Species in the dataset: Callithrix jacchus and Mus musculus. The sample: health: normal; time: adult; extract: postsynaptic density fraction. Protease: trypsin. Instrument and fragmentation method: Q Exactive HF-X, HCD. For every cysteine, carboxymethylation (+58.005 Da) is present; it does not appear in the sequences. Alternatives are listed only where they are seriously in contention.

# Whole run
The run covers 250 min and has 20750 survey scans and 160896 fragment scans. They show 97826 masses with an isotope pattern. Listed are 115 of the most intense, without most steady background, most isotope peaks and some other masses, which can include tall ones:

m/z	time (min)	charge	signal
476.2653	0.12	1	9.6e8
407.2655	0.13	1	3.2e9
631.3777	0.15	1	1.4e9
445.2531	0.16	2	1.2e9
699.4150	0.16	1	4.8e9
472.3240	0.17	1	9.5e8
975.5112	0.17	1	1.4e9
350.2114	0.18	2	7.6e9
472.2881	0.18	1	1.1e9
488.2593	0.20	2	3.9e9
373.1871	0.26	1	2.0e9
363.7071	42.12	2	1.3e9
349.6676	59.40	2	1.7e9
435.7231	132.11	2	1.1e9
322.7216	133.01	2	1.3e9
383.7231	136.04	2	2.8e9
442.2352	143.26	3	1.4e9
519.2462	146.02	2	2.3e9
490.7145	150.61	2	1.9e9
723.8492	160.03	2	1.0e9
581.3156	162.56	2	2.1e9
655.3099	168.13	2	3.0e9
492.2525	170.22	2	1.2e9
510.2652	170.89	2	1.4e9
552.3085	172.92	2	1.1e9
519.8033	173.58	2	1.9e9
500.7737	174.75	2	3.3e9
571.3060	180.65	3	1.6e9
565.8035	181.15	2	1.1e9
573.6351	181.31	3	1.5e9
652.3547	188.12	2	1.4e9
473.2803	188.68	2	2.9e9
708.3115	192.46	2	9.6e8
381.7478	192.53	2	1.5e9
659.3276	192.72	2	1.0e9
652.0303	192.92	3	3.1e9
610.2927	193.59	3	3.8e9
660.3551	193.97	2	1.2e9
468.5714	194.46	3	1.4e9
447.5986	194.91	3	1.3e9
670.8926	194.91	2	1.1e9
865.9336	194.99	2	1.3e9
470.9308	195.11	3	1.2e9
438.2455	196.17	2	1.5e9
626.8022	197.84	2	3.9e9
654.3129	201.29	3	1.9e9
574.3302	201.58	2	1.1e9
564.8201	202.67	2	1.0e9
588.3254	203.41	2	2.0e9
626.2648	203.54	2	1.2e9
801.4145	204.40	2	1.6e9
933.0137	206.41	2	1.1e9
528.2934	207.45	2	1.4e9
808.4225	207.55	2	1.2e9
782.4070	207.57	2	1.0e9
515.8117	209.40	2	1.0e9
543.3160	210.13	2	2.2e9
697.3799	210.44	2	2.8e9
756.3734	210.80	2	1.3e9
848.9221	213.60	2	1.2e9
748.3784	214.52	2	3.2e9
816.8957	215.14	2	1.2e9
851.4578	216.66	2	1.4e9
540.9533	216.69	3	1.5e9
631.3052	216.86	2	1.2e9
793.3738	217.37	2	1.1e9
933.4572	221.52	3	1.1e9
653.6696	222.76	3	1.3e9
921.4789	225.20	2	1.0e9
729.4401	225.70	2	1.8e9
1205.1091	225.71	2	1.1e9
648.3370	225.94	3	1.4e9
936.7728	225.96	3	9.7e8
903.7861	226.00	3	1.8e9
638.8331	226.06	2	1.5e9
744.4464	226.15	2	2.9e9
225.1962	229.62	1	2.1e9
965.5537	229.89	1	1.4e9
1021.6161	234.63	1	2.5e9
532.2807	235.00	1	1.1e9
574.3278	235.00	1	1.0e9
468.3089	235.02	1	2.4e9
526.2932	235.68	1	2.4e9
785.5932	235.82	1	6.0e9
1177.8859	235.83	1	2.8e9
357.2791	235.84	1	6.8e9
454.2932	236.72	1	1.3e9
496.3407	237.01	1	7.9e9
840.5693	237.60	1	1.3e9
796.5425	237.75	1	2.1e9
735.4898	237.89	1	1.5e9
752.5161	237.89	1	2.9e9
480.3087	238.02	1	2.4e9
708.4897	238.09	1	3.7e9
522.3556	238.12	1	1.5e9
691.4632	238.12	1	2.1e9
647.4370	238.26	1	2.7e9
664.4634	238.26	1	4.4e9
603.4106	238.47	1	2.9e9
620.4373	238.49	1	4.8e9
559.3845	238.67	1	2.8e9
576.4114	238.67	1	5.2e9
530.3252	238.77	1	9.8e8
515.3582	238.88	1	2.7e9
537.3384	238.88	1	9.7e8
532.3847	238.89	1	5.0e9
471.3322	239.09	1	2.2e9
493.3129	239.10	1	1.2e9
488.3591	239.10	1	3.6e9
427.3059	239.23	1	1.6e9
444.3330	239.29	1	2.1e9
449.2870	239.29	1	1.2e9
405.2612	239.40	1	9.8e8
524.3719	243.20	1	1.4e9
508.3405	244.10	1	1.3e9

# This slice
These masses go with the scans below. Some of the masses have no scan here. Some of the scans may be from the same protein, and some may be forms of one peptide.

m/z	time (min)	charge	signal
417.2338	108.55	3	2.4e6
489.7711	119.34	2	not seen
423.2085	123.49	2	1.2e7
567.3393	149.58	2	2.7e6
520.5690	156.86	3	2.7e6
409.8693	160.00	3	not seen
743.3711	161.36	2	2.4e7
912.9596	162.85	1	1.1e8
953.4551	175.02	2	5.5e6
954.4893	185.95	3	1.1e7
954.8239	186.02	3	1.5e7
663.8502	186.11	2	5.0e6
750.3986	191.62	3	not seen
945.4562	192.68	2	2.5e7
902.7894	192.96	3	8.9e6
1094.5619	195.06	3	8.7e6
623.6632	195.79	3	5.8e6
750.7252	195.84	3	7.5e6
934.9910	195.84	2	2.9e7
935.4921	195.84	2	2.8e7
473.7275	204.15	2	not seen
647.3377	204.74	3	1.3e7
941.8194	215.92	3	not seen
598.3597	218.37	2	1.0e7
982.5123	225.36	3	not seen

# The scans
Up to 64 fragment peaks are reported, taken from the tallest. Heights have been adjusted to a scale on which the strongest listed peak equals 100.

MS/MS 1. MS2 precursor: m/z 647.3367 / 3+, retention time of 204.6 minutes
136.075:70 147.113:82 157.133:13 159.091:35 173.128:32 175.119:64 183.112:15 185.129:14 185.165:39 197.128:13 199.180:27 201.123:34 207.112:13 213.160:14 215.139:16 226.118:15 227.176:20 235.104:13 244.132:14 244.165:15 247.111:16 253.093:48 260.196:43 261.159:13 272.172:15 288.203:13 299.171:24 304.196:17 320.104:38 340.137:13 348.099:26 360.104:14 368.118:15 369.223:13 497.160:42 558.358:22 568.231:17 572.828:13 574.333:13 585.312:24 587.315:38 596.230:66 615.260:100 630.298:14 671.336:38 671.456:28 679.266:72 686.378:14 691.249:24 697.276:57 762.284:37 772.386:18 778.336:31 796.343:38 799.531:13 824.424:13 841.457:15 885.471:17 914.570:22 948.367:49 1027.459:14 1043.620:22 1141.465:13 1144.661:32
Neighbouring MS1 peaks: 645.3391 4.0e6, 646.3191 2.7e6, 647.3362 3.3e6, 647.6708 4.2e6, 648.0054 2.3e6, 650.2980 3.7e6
Annotation: 147.113: y1+ +K, 260.196: y2+ +I, 558.358: y5+ +NAL, 671.456: y6+ +I, 799.531: y7+ +K, 914.570: y8+ +D, 1043.620: y9+ +E, 1144.661: y10+ +T, 572.828: y10++, 253.093: b2+ +HD, 368.118: b3+ +D, 497.160: b4+ +E, 596.230: b5+ +V, 697.276: b6+ +T, 796.343: b7+ +V, 1141.465: b10+ +TED, 679.266: b6-H2O+, 340.137: b6-H2O++, 778.336: b7-H2O+, 568.231: a5+, 299.171: INA internal, 360.104: DDE internal
Match: HDDEVTVTEDKINALIK, probability 0.99
From: Large ribosomal subunit protein P1 (RPLP1, U3EY83)

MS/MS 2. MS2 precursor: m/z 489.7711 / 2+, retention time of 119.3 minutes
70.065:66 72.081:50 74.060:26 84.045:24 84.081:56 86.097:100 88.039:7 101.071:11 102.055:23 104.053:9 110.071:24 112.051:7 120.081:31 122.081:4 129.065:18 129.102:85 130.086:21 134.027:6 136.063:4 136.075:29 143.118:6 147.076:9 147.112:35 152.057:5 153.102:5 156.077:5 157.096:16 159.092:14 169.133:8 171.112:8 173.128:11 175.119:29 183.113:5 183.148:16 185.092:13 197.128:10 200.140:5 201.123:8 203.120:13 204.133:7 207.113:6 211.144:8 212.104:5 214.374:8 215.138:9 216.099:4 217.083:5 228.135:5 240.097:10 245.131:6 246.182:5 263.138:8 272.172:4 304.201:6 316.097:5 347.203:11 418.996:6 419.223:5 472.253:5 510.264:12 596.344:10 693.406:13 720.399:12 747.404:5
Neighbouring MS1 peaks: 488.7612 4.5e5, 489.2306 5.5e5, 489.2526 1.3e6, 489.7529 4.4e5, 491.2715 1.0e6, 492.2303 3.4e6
Annotation: 175.119: y1+ +R, 272.172: y2+ +P, 596.344: y5+ +PNL, 693.406: y6+ +P, 347.203: y6++, 185.092: b2+ +SP, 157.096: a2+, 70.065: P immonium, 74.060: T immonium, 86.097: L/I immonium
Match: SPTPPNLPR, probability 0.98
From: Rho GTPase-activating protein 32 (ARHGAP32, A0A8I3WEC5)

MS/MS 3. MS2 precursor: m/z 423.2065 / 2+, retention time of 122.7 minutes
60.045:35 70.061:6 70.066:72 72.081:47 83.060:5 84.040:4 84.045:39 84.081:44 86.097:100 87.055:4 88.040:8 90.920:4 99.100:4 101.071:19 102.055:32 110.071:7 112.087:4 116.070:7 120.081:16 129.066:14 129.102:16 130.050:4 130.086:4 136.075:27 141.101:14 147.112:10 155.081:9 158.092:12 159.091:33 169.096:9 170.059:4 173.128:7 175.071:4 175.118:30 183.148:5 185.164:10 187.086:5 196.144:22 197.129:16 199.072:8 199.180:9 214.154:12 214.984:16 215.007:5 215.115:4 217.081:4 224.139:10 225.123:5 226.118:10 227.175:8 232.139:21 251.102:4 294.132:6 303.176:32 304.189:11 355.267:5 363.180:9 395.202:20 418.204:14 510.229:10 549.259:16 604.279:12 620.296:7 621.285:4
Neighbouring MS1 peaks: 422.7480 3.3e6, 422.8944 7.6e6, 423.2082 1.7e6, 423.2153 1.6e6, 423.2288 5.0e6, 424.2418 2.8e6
Annotation: 175.118: y1+ +R, 232.139: y2+ +G, 363.180: y3+ +M, 549.259: y4+ +W, 620.296: y5+ +A, 129.066: b2+ +AG, 226.118: b3+ +P, 158.092: y1-NH3+, 215.115: y2-NH3+, 101.071: a2+, 70.066: P immonium, 112.087: R-NH3 immonium, 159.091: W immonium
Match: AGPAWMGR, probability 0.99
From: Microtubule associated protein 6 (MAP6, F6UHV8)

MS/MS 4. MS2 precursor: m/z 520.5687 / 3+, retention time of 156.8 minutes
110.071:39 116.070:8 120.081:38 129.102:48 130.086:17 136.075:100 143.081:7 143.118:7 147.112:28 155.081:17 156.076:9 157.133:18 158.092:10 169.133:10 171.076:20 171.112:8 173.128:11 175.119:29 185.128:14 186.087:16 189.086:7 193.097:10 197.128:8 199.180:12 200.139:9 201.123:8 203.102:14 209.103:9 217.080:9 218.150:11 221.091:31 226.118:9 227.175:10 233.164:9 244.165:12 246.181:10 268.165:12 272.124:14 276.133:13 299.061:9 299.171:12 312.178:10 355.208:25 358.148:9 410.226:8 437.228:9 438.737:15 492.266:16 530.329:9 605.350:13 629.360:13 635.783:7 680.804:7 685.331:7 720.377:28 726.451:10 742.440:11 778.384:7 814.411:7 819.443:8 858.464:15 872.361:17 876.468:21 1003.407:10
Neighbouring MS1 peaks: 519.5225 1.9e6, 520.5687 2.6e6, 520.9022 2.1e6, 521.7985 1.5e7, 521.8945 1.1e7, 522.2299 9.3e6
Annotation: 175.119: y1+ +R, 312.178: y2+ +H, 872.361: y7+, 1003.407: y8+ +M, 635.783: y11++ +PGL, 189.086: b2+ +ST, 158.092: y1-NH3+, 171.076: b2-H2O+, 272.124: b3-H2O+, 110.071: H immonium
Match: STTPGLMGCDNIHR, probability 0.90
From: Rho GTPase-activating protein 32 (ARHGAP32, A0A8I3WEC5)

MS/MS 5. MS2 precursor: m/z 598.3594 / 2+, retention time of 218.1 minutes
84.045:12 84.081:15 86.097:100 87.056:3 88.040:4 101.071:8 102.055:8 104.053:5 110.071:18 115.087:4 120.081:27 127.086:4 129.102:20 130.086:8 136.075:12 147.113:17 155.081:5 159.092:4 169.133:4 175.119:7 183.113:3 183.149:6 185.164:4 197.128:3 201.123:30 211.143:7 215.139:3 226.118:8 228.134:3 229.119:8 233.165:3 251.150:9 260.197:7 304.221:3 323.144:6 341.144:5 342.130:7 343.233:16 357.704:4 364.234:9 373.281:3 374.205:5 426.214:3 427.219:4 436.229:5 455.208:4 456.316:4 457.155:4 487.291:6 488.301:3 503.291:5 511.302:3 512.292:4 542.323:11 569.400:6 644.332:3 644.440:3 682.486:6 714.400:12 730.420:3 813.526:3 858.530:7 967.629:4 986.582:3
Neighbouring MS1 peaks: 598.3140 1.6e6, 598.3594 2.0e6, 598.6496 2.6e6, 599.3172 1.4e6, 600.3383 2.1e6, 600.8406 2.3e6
Annotation: 147.113: y1+ +K, 343.233: y3+ +PV, 456.316: y4+ +L, 569.400: y5+ +L, 682.486: y6+ +I, 813.526: y7+ +M, 229.119: b2+ +DL, 129.102: y1-H2O+, 130.086: y1-NH3+, 88.040: a1+, 201.123: a2+, 84.081: K-NH3 immonium, 86.097: L/I immonium, 104.053: M immonium
Match: DLGPMILLPVK, probability 0.99
From: Microtubule associated protein 6 (MAP6, F6UHV8)

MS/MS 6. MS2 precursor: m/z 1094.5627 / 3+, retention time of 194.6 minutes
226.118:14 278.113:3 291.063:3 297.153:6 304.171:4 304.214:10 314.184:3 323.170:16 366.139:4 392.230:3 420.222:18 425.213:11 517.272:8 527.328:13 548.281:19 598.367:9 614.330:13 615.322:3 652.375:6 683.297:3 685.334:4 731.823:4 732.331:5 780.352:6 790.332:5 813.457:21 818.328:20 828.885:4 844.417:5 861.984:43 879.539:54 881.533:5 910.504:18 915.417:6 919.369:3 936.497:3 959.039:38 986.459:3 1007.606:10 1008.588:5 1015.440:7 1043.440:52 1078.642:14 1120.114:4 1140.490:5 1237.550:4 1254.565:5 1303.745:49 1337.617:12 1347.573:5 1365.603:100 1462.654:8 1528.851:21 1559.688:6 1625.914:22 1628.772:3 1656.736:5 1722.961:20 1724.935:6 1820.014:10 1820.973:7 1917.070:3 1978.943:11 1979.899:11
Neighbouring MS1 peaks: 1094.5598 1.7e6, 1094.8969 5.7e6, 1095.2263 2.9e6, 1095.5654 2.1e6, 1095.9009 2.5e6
Annotation: 527.328: y5+, 598.367: y6+ +A, 879.539: y9+ +PAL, 1007.606: y10+ +Q, 1078.642: y11+ +A, 1303.745: y13+ +PQ, 652.375: y13++, 1528.851: y15+ +PQ, 1625.914: y16+ +P, 813.457: y16++, 1722.961: y17+ +P, 861.984: y17++, 1820.014: y18+ +P, 910.504: y18++, 1917.070: y19+ +P, 959.039: y19++, 1120.114: y22++ +PPQ, 818.328: b7+, 1043.440: b10+ +PGA, 1140.490: b11+ +P, 1237.550: b12+ +P, 1365.603: b13+ +Q, 683.297: b13++, 1462.654: b14+ +P, 731.823: b14++, 1559.688: b15+ +P, 780.352: b15++, 828.885: b16++ +P, 1978.943: b19+ +PPQ, 790.332: a7+, 1015.440: a10+, 1337.617: a13+, 226.118: PQ internal, 297.153: PQA internal, 323.170: PPQ internal, 420.222: PPQP internal, 425.213: QPQA internal, 517.272: PPQPP internal, 548.281: PPQPQ internal, 614.330: PPQPPP internal, 732.331: b14++ M+1
Match: YSEATEHPGAPPQPPPPPQPQAQPALAPALAR, probability 0.90
From: Microtubule associated protein 6 (MAP6, F6UHV8)

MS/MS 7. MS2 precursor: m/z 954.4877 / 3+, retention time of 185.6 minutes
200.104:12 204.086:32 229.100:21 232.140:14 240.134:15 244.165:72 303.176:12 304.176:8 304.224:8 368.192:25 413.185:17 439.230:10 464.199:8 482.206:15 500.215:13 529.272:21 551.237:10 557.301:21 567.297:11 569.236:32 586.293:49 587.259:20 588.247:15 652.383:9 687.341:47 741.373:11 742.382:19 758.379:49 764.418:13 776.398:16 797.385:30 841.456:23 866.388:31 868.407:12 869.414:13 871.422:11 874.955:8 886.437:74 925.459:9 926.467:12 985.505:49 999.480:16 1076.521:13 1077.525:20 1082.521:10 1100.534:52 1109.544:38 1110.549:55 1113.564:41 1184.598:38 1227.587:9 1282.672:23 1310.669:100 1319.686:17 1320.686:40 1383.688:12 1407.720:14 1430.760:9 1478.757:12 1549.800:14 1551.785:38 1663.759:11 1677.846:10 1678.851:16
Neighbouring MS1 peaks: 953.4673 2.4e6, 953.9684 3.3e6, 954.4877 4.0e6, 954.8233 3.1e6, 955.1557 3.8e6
Annotation: 232.140: y2+ +GR, 303.176: y3+ +A, 529.272: y5+ +PE, 586.293: y6+ +G, 687.341: y7+ +T, 758.379: y8+ +A, 886.437: y9+ +Q, 985.505: y10+ +V, 1113.564: y11+ +Q, 1184.598: y12+ +A, 1383.688: y14+ +AQ, 1551.785: y16+ +PA, 776.398: y16++, 557.301: b5+, 742.382: b7+ +GQ, 871.422: b8+ +E, 999.480: b9+ +Q, 1100.534: b10+ +T, 1310.669: b12+ +PL, 1407.720: b13+ +P, 1478.757: b14+ +A, 1549.800: b15+ +A, 1677.846: b16+ +Q, 874.955: b17++ +A, 869.414: y9-NH3+, 1082.521: b10-H2O+, 1282.672: a12+, 200.104: AQ internal, 240.134: PAA internal, 368.192: PAAQ internal, 439.230: PAAQA internal, 1678.851: b16+ M+1
Match: RTEGLGQEQTPLPAAQAQVQATGPEAGR, probability 0.99
From: Microtubule associated protein 6 (MAP6, F6UHV8)

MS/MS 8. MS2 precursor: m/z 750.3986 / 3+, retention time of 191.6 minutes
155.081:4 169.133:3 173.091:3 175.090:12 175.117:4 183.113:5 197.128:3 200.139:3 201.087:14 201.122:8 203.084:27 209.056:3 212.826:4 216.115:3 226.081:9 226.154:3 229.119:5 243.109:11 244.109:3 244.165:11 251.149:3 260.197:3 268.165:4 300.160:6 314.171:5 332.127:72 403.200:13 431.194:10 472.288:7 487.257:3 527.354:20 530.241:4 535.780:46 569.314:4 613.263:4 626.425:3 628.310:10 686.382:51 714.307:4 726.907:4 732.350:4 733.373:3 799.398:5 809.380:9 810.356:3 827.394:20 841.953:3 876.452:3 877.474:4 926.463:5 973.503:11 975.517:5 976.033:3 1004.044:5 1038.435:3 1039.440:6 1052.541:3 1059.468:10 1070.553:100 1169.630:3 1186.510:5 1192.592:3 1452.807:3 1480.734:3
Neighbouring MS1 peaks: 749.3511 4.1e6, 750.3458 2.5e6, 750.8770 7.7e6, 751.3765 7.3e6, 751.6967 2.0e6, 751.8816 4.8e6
Annotation: 260.197: y2+ +LK, 527.354: y5+ +PGL, 626.425: y6+ +V, 1452.807: y14+, 726.907: y14++, 841.953: y16++ +TE, 877.474: y17++ +A, 1004.044: y20++ +GPV, 243.109: b2+ +NQ, 226.081: b2-NH3+
Match: NQGPVATEPDKDQGSVVPGLLK, probability 0.90
From: Microtubule associated protein 6 (MAP6, F6UHV8)
Likely co-fragmented peptide: MAEVPPSEAMTLPK (2+, m/z 750.87): 203.084: b2+, 244.165: y2+, 332.127: b3+, 431.194: b4+, 876.452: y8+, 973.503: y9+, 1070.553: y10+, 1169.630: y11+

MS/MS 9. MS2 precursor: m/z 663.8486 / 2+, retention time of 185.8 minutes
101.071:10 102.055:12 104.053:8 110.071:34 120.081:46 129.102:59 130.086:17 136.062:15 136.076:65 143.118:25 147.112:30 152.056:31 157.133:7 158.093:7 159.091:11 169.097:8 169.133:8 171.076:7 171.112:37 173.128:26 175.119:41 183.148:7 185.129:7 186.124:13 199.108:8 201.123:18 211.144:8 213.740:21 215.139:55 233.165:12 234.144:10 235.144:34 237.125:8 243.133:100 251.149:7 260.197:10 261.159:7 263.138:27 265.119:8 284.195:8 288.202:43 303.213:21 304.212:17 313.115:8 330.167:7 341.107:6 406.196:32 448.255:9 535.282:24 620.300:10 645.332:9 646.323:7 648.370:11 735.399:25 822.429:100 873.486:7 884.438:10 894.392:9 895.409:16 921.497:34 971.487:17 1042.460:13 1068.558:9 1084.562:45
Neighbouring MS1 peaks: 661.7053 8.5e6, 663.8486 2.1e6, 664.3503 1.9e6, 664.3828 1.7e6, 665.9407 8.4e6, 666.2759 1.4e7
Annotation: 175.119: y1+ +R, 448.255: y4+ +SSV, 535.282: y5+ +S, 648.370: y6+ +L, 735.399: y7+ +S, 822.429: y8+ +S, 921.497: y9+ +V, 1084.562: y10+ +Y, 243.133: b2+ +IE, 406.196: b3+ +Y, 158.093: y1-NH3+, 215.139: a2+, 173.128: SL-CO internal, 201.123: SL internal, 235.144: YV-CO internal, 263.138: YV internal, 102.055: E immonium, 136.076: Y immonium
Match: IEYVSSLSSSVR, probability 0.99
From: Rho GTPase-activating protein 32 (ARHGAP32, A0A8I3WEC5)

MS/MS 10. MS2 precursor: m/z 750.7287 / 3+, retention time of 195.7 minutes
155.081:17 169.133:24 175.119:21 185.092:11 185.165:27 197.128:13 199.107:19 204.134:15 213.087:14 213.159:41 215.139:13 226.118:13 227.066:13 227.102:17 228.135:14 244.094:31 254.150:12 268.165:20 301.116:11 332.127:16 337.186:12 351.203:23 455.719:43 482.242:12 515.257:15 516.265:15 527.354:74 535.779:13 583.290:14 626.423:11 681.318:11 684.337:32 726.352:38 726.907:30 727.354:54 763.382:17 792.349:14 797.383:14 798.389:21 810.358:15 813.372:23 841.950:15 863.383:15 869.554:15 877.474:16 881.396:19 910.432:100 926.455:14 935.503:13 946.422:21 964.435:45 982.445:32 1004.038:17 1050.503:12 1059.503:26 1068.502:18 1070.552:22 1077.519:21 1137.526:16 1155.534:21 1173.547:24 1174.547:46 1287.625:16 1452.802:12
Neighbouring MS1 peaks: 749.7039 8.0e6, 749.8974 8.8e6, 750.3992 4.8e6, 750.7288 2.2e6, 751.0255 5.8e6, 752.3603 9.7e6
Relative to scan 8, this peptide measures about 0.99 Da heavier. The peaks in common include that scan's y5+, y6+, y14+, y14++, y16++, y17++ and y20++. Moved by the same mass: scan 8's b2+ to 244.094.
Annotation: 527.354: y5+, 626.423: y6+ +V, 869.554: y9+ +GSV, 1452.802: y14+, 726.907: y14++, 841.950: y16++ +TE, 877.474: y17++ +A, 1004.038: y20++ +GPV, 244.094: b2+ +N(deam)Q, 301.116: b3+ +G, 227.066: b2-NH3+
Match: N(deam)QGPVATEPDKDQGSVVPGLLK, probability 0.75; NQ(deam)GPVATEPDKDQGSVVPGLLK, probability 0.15
From: Microtubule associated protein 6 (MAP6, F6UHV8)

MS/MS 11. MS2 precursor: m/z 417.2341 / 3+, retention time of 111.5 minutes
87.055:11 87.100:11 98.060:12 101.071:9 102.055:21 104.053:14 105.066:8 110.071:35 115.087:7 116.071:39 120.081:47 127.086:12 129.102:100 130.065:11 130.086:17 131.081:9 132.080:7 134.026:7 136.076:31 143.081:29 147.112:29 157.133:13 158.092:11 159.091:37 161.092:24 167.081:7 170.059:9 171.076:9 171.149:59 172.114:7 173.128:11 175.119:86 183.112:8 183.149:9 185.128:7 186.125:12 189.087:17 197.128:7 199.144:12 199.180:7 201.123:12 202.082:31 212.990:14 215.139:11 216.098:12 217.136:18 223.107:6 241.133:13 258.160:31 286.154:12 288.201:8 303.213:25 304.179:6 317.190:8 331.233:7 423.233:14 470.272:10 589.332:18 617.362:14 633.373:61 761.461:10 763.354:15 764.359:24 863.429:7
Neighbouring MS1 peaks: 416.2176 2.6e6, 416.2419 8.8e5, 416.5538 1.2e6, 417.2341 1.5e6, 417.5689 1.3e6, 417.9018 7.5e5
Annotation: none made
Match: none found

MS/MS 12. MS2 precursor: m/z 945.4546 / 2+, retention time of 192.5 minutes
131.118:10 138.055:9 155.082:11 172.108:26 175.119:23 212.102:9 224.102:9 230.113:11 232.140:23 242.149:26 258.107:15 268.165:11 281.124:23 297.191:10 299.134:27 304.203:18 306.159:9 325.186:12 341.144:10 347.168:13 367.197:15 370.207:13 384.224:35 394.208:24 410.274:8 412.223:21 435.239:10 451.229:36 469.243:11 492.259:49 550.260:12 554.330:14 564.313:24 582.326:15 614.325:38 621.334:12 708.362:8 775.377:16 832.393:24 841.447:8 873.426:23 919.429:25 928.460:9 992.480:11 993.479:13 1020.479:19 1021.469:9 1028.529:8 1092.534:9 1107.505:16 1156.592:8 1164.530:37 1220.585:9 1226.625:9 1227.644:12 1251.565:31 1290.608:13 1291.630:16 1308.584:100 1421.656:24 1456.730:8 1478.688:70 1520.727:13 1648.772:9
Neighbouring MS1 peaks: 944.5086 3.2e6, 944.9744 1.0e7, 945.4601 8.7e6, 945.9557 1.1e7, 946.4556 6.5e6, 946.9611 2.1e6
Annotation: 175.119: y1+ +R, 306.159: y2+ +M, 492.259: y4+ +SV, 775.377: y7+ +PAD, 832.393: y8+ +G, 919.429: y9+ +S, 1020.479: y10+ +T, 1107.505: y11+ +S, 1164.530: y12+ +G, 1251.565: y13+ +S, 1308.584: y14+ +G, 1421.656: y15+ +L, 1478.688: y16+ +G, 873.426: y19++ +PGL, 299.134: b4+, 412.223: b5+ +L, 469.243: b6+ +G, 582.326: b7+ +L, 224.102: b3-H2O+, 281.124: b4-H2O+, 394.208: b5-H2O+, 451.229: b6-H2O+, 564.313: b7-H2O+, 621.334: b8-H2O+, 708.362: b9-H2O+, 384.224: a5+, 554.330: a7+, 155.082: GP internal, 212.102: GPG internal, 268.165: PGL internal, 325.186: GPGL internal, 341.144: GPAD internal
Match: SGPGLGLGSGSTSGPADSVMR, probability 0.99
From: Microtubule associated protein 6 (MAP6, F6UHV8)

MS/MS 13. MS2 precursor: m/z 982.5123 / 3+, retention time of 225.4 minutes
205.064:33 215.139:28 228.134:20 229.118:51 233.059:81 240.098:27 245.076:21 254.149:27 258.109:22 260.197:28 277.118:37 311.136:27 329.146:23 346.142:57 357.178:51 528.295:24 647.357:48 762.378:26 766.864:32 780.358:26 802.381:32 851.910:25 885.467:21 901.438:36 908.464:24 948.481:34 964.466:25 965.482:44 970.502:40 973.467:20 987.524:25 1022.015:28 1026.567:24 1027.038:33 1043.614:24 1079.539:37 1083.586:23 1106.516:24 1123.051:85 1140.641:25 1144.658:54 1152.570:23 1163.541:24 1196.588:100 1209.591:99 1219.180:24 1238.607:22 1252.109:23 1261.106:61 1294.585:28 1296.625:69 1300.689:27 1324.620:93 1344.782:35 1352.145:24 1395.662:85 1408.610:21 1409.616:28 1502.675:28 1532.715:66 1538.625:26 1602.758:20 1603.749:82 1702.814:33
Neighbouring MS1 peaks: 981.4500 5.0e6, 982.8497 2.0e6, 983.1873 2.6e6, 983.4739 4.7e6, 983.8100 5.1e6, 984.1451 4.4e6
Relative to scan 1, the neutral mass is about 1005.53 Da heavier. The peaks in common include that scan's y2+, y9+ and y10+. Shifted by that mass: scan 1's b4+ to 1502.675 (b13+ here), b6+ to 1702.814 (b15+ here).
Annotation: 260.197: y2+ +IK, 1043.614: y9+, 1144.658: y10+ +T, 1344.782: y12+ +TV, 970.502: y17++, 1027.038: y18++ +L, 1083.586: y19++ +I, 1219.180: y22++ +SAL, 1300.689: y23++ +Y, 233.059: b2+ +AC, 346.142: b3+ +I, 780.358: b7+, 1502.675: b13+, 1702.814: b15+ +VT, 851.910: b15++, 901.438: b16++ +V, 1026.567: y9-NH3+, 205.064: a2+
Match: ACIYSALILHDDEVTVTEDKINALIK, probability 0.90
From: Large ribosomal subunit protein P1 (RPLP1, U3EY83)

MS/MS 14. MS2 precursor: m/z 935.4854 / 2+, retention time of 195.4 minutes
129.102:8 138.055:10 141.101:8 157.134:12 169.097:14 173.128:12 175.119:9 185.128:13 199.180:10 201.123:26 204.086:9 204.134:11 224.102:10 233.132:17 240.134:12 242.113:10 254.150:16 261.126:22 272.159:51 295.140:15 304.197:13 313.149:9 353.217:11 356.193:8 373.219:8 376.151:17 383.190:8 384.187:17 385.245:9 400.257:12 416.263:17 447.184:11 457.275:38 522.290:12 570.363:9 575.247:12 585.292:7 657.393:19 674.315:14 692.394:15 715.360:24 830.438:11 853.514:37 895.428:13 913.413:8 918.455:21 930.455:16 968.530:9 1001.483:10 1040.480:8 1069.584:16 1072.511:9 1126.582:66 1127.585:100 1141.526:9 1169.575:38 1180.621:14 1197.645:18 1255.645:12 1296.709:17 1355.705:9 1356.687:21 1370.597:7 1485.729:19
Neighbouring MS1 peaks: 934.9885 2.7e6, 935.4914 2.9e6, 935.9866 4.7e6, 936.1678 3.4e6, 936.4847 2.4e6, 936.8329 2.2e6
Annotation: 175.119: y1+ +R, 416.263: y4+ +AVA, 830.438: y8+, 1126.582: y11+ +PAQ, 1255.645: y12+ +Q(deam), 1356.687: y13+ +T, 1485.729: y14+ +E, 201.123: b2+ +TV, 272.159: b3+ +A, 385.245: b4+ +I, 254.150: b3-H2O+, 895.428: b9-NH3+, 173.128: a2+
Match: TVAIETQ(deam)PAQGELDAVAR, probability 0.75; TVAIETQPAQ(deam)GELDAVAR, probability 0.20
From: Microtubule associated protein 6 (MAP6, F6UHV8)

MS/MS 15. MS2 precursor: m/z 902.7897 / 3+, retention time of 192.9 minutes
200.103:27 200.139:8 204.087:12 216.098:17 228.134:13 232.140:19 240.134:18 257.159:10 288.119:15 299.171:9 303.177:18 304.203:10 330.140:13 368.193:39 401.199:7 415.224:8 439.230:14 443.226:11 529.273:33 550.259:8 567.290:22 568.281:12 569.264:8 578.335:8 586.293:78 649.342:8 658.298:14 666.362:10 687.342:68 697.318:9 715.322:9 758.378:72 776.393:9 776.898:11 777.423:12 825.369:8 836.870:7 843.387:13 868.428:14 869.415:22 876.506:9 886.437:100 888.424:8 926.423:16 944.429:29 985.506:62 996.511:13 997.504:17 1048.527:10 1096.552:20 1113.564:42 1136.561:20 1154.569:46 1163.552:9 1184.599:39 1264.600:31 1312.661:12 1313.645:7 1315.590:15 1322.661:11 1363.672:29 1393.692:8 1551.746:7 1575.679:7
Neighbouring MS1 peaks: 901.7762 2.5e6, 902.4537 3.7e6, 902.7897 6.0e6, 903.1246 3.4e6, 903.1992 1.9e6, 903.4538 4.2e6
Annotation: 232.140: y2+ +GR, 303.177: y3+ +A, 529.273: y5+ +PE, 687.342: y7+ +TG, 758.378: y8+ +A, 886.437: y9+ +Q, 985.506: y10+ +V, 1113.564: y11+ +Q, 1184.599: y12+ +A, 1312.661: y13+ +Q, 776.393: y16++ +PAA, 288.119: b3+ +TEG, 401.199: b4+ +L, 715.322: b7+ +GQE, 843.387: b8+ +Q, 944.429: b9+ +T, 1154.569: b11+ +PL, 1322.661: b13+ +PA, 1393.692: b14+ +A, 868.428: y9-H2O+, 869.415: y9-NH3+, 697.318: b7-H2O+, 825.369: b8-H2O+, 926.423: b9-H2O+, 1136.561: b11-H2O+, 200.103: AQ internal, 200.139: QV-CO internal, 228.134: QV internal, 240.134: PAA internal, 299.171: LGQ internal, 368.193: PAAQ internal, 439.230: PAAQA internal, 567.290: PAAQAQ internal, 776.898: y16++ M+1
Match: TEGLGQEQTPLPAAQAQVQATGPEAGR with an M+1 precursor, probability 0.98
From: Microtubule associated protein 6 (MAP6, F6UHV8)

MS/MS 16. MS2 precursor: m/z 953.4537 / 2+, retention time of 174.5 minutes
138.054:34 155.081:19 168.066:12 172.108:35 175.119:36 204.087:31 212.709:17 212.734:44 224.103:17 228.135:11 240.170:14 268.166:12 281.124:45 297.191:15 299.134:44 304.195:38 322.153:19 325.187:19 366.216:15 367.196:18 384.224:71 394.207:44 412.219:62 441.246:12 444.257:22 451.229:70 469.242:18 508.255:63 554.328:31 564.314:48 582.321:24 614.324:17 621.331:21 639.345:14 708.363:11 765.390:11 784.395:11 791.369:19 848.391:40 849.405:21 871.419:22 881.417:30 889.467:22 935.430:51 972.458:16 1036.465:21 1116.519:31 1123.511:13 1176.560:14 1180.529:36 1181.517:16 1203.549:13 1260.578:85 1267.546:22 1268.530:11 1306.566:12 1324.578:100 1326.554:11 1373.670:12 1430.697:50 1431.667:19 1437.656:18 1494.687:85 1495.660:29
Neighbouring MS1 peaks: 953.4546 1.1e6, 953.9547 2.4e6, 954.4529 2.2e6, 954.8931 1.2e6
Relative to scan 12, this peptide measures about 16.00 Da heavier. The peaks in common include that scan's b4+, b5+, b6+, b7+ and y1+. Moved by the same mass: scan 12's y2+ to 322.153, y4+ to 508.255, y7+ to 791.369, y8+ to 848.391, y9+ to 935.430.
Annotation: 175.119: y1+ +R, 322.153: y2+ +M(ox), 508.255: y4+ +SV, 791.369: y7+ +PAD, 848.391: y8+ +G, 935.430: y9+ +S, 1036.465: y10+ +T, 1123.511: y11+ +S, 1180.529: y12+ +G, 1267.546: y13+ +S, 1324.578: y14+ +G, 1437.656: y15+ +L, 1494.687: y16+ +G, 881.417: y19++ +PGL, 299.134: b4+, 412.219: b5+ +L, 469.242: b6+ +G, 582.321: b7+ +L, 639.345: b8+ +G, 444.257: y4-CH4SO+, 784.395: y8-CH4SO+, 871.419: y9-CH4SO+, 1116.519: y12-CH4SO+, 1260.578: y14-CH4SO+, 1306.566: y14-H2O+, 1373.670: y15-CH4SO+, 224.103: b3-H2O+, 281.124: b4-H2O+, 394.207: b5-H2O+, 451.229: b6-H2O+, 564.314: b7-H2O+, 621.331: b8-H2O+, 708.363: b9-H2O+, 765.390: b10-H2O+, 384.224: a5+, 441.246: a6+, 554.328: a7+, 155.081: GP internal, 228.135: GLG internal, 268.166: PGL internal, 325.187: GPGL internal
Match: SGPGLGLGSGSTSGPADSVM(ox)R, probability 0.99
From: Microtubule associated protein 6 (MAP6, F6UHV8)

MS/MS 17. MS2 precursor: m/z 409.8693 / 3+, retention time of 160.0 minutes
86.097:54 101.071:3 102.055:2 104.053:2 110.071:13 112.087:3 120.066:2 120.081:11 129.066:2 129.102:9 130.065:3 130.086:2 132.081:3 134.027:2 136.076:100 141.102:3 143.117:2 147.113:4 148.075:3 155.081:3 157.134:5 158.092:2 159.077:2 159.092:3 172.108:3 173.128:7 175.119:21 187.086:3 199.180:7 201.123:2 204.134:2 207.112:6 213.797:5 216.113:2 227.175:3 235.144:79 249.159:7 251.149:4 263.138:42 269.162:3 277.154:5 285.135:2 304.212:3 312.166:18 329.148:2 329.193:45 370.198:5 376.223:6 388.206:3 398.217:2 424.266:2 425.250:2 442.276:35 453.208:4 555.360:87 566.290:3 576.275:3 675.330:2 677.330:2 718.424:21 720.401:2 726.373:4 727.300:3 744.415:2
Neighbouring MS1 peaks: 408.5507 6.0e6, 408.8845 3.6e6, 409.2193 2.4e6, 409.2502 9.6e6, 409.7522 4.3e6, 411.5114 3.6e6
Annotation: 175.119: y1+ +R, 453.208: y3+ +YD, 566.290: y4+ +I, 727.300: y5+ +C, 251.149: b2+ +HL, 388.206: b3+ +H, 158.092: y1-NH3+, 370.198: b3-H2O+, 86.097: L/I immonium, 110.071: H immonium, 112.087: R-NH3 immonium, 136.076: Y immonium
Match: HLHLCIYDR, probability 0.99
From: Rho GTPase-activating protein 32 (ARHGAP32, A0A8I3WEC5)

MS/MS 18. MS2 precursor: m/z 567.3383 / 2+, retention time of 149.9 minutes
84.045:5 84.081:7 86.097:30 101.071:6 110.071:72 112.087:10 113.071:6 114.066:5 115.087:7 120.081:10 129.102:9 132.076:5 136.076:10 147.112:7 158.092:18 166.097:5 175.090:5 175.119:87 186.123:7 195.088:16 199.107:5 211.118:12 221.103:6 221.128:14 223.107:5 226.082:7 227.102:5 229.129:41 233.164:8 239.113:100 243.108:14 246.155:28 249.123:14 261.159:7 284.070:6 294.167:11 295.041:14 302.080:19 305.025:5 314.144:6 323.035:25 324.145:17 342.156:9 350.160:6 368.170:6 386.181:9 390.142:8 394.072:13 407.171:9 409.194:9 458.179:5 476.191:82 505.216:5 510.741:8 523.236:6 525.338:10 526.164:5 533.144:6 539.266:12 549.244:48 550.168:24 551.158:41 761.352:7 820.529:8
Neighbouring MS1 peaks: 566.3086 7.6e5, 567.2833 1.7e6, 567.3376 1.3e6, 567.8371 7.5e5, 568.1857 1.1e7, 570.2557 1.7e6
Annotation: 147.112: y1+ +K, 525.338: y5+, 820.529: y8+ +PVV, 243.108: b2+ +NQ, 314.144: b3+ +A, 129.102: y1-H2O+, 226.082: b2-NH3+, 84.045: Q-NH3 immonium, 84.081: K-NH3 immonium, 86.097: L/I immonium, 101.071: Q immonium
Match: NQAPVVPAPIK, probability 0.90
From: Microtubule associated protein 6 (MAP6, F6UHV8)

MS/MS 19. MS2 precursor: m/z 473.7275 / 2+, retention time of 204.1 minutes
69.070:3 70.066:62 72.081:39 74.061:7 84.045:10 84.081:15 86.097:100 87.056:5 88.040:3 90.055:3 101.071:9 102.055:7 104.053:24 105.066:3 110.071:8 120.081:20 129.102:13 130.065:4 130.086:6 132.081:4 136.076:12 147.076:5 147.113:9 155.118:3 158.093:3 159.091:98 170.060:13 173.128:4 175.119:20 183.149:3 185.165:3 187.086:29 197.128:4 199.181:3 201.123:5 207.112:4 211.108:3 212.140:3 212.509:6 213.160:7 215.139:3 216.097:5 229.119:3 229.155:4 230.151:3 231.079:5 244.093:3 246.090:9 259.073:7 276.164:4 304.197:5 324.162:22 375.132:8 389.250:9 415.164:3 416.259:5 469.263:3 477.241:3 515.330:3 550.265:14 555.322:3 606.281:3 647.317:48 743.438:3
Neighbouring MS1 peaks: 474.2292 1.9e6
Annotation: 175.119: y1+ +R, 276.164: y2+ +T, 389.250: y3+ +I, 550.265: y4+ +C, 647.317: y5+ +P, 324.162: y5++, 158.093: y1-NH3+, 197.128: IT-H2O internal, 215.139: IT internal, 231.079: PC-CO internal, 259.073: PC internal, 70.066: P immonium, 74.061: T immonium, 86.097: L/I immonium, 159.091: W immonium
Match: (ac)-AWPCITR, probability 0.99
From: Microtubule associated protein 6 (MAP6, F6UHV8)

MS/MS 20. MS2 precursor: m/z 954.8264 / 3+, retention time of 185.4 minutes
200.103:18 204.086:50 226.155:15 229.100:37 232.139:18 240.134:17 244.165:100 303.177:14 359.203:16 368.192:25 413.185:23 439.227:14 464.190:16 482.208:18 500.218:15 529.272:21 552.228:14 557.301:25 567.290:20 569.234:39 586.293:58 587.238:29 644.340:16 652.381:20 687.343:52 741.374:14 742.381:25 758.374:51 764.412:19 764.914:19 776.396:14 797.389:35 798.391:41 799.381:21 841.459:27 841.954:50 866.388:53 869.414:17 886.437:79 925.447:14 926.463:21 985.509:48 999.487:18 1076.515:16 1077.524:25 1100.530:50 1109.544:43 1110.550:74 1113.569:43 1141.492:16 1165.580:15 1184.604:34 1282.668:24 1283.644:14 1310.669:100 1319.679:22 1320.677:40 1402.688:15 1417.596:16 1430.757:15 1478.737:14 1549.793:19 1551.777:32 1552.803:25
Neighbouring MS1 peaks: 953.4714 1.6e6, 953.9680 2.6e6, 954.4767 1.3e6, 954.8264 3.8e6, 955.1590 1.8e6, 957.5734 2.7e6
Annotation: 232.139: y2+ +GR, 303.177: y3+ +A, 529.272: y5+ +PE, 586.293: y6+ +G, 687.343: y7+ +T, 758.374: y8+ +A, 886.437: y9+ +Q, 985.509: y10+ +V, 1113.569: y11+ +Q, 1184.604: y12+ +A, 1551.777: y16+, 776.396: y16++, 557.301: b5+, 742.381: b7+ +GQ, 999.487: b9+ +EQ, 1100.530: b10+ +T, 1310.669: b12+ +PL, 1478.737: b14+ +PA, 1549.793: b15+ +A, 869.414: y9-NH3+, 359.203: a3+, 1282.668: a12+, 240.134: PAA internal, 368.192: PAAQ internal, 439.227: PAAQA internal, 567.290: PAAQAQ internal
Match: RTEGLGQEQTPLPAAQAQVQATGPEAGR with an M+1 precursor, probability 0.99
From: Microtubule associated protein 6 (MAP6, F6UHV8)

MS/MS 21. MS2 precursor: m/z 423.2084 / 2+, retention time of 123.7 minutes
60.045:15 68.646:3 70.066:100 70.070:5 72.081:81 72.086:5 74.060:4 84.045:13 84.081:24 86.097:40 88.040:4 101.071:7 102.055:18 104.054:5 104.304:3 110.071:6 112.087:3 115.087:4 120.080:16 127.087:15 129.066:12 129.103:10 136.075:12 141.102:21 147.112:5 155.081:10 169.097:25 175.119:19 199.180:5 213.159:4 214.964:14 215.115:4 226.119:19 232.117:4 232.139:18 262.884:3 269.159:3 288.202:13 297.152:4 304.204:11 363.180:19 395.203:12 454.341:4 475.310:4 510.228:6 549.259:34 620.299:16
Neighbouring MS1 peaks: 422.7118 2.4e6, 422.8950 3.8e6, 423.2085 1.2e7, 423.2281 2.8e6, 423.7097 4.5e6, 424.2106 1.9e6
Same precursor as scan 3. The peaks in common include that scan's b2+, b3+, y1+, y2+, y3+, y4+ and y5+.
Annotation: 175.119: y1+ +R, 232.139: y2+ +G, 363.180: y3+ +M, 549.259: y4+ +W, 620.299: y5+ +A, 129.066: b2+ +AG, 226.119: b3+ +P, 297.152: b4+ +A, 215.115: y2-NH3+, 101.071: a2+, 269.159: a4+, 70.066: P immonium, 104.054: M immonium, 112.087: R-NH3 immonium
Match: AGPAWMGR, probability 0.99
From: Microtubule associated protein 6 (MAP6, F6UHV8)

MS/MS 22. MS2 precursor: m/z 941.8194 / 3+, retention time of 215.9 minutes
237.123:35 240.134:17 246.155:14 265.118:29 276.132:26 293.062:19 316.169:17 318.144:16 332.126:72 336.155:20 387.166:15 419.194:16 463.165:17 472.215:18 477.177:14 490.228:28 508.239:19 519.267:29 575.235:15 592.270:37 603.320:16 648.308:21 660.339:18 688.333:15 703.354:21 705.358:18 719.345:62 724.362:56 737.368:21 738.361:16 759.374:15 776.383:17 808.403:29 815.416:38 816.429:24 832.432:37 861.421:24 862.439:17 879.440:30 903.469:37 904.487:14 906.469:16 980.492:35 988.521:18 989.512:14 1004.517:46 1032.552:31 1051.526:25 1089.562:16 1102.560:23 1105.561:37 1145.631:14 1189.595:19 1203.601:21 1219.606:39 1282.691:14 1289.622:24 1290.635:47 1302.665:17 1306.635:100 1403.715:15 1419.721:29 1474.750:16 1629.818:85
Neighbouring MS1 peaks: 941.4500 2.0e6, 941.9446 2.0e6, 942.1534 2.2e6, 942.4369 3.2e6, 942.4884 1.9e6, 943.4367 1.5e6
Annotation: 724.362: y6+, 861.421: y7+ +H, 1102.560: y9+ +LQ, 1189.595: y10+ +S, 1629.818: y14+, 815.416: y14++, 265.118: b2+ +TY, 336.155: b3+ +A, 508.239: b5+ +TA, 318.144: b3-H2O+, 419.194: b4-H2O+, 490.228: b5-H2O+, 660.339: b7-H2O+, 237.123: a2+, 276.132: GAF internal
Match: TYATALGQGAFLPTELSLQHPETQIH, probability 0.90
From: Rho GTPase-activating protein 32 (ARHGAP32, A0A8I3WEC5)

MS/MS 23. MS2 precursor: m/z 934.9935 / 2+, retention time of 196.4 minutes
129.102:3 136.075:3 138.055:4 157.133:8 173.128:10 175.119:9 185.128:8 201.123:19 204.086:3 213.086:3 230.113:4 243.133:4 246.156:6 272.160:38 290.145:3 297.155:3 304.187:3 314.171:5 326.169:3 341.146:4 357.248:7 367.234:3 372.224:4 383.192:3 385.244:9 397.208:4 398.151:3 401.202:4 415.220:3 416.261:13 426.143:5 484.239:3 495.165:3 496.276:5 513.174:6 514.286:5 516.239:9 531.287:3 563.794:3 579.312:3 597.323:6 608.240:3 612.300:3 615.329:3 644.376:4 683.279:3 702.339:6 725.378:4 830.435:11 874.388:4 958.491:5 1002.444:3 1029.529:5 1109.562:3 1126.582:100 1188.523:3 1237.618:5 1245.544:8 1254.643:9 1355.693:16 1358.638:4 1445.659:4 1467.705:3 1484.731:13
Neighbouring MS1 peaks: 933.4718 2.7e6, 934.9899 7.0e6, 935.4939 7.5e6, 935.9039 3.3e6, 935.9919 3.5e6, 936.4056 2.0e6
Annotation: 175.119: y1+ +R, 246.156: y2+ +A, 416.261: y4+ +AV, 531.287: y5+ +D, 644.376: y6+ +L, 830.435: y8+ +GE, 958.491: y9+ +Q, 1029.529: y10+ +A, 1126.582: y11+ +P, 563.794: y11++, 1254.643: y12+ +Q, 1355.693: y13+ +T, 1484.731: y14+ +E, 201.123: b2+ +TV, 272.160: b3+ +A, 385.244: b4+ +I, 514.286: b5+ +E, 615.329: b6+ +T, 1109.562: y11-NH3+, 1237.618: y12-NH3+, 1467.705: y14-NH3+, 367.234: b4-H2O+, 496.276: b5-H2O+, 597.323: b6-H2O+, 725.378: b7-H2O+, 173.128: a2+, 357.248: a4+, 157.133: AI-CO internal, 185.128: AI internal, 230.113: TQ internal, 243.133: IE internal, 297.155: QPA internal, 314.171: AIE internal, 415.220: AIET internal
Match: TVAIETQPAQGELDAVAR, probability 0.99
From: Microtubule associated protein 6 (MAP6, F6UHV8)

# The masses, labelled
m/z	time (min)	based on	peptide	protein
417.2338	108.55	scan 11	unassigned	-
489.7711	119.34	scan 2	SPTPPNLPR	ARHGAP32
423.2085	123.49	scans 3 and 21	AGPAWMGR	MAP6
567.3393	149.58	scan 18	NQAPVVPAPIK	MAP6
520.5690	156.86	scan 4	STTPGLMGCDNIHR	ARHGAP32
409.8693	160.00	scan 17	HLHLCIYDR	ARHGAP32
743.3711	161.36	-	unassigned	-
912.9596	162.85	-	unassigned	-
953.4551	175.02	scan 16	SGPGLGLGSGSTSGPADSVM(ox)R	MAP6
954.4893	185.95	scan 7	RTEGLGQEQTPLPAAQAQVQATGPEAGR	MAP6
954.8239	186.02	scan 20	RTEGLGQEQTPLPAAQAQVQATGPEAGR with an M+1 precursor	MAP6
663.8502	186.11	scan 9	IEYVSSLSSSVR	ARHGAP32
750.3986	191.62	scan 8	NQGPVATEPDKDQGSVVPGLLK	MAP6
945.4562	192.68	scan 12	SGPGLGLGSGSTSGPADSVMR	MAP6
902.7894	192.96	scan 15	TEGLGQEQTPLPAAQAQVQATGPEAGR with an M+1 precursor	MAP6
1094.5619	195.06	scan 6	YSEATEHPGAPPQPPPPPQPQAQPALAPALAR	MAP6
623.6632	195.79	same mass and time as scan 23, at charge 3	TVAIETQPAQGELDAVAR	MAP6
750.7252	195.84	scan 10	N(deam)QGPVATEPDKDQGSVVPGLLK (uncertain)	MAP6
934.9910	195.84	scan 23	TVAIETQPAQGELDAVAR	MAP6
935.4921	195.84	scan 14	TVAIETQ(deam)PAQGELDAVAR (site uncertain)	MAP6
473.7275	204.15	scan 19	(ac)-AWPCITR	MAP6
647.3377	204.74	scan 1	HDDEVTVTEDKINALIK	RPLP1
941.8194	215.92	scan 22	TYATALGQGAFLPTELSLQHPETQIH	ARHGAP32
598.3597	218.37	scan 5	DLGPMILLPVK	MAP6
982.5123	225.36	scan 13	ACIYSALILHDDEVTVTEDKINALIK	RPLP1

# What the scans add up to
- Scans 1 and 13: 2 peptides of Large ribosomal subunit protein P1 (RPLP1, U3EY83). These scans cover residues 8-33 of its 114 residues.
- Scans 2, 4, 9, 17 and 22: 5 peptides of Rho GTPase-activating protein 32 (ARHGAP32, A0A8I3WEC5). These scans cover residues 107-120, 196-204, 1248-1256, 1591-1602 and 2097-2122 of its 2124 residues.
- Scans 3, 5, 6, 7, 8, 10, 12, 14, 15, 16, 18, 19, 20, 21 and 23: 10 peptides of Microtubule associated protein 6 (MAP6, F6UHV8). These scans cover residues 2-8, 33-82, 103-123, 243-278, 452-473, 496-506 and 573-583 of its 825 residues.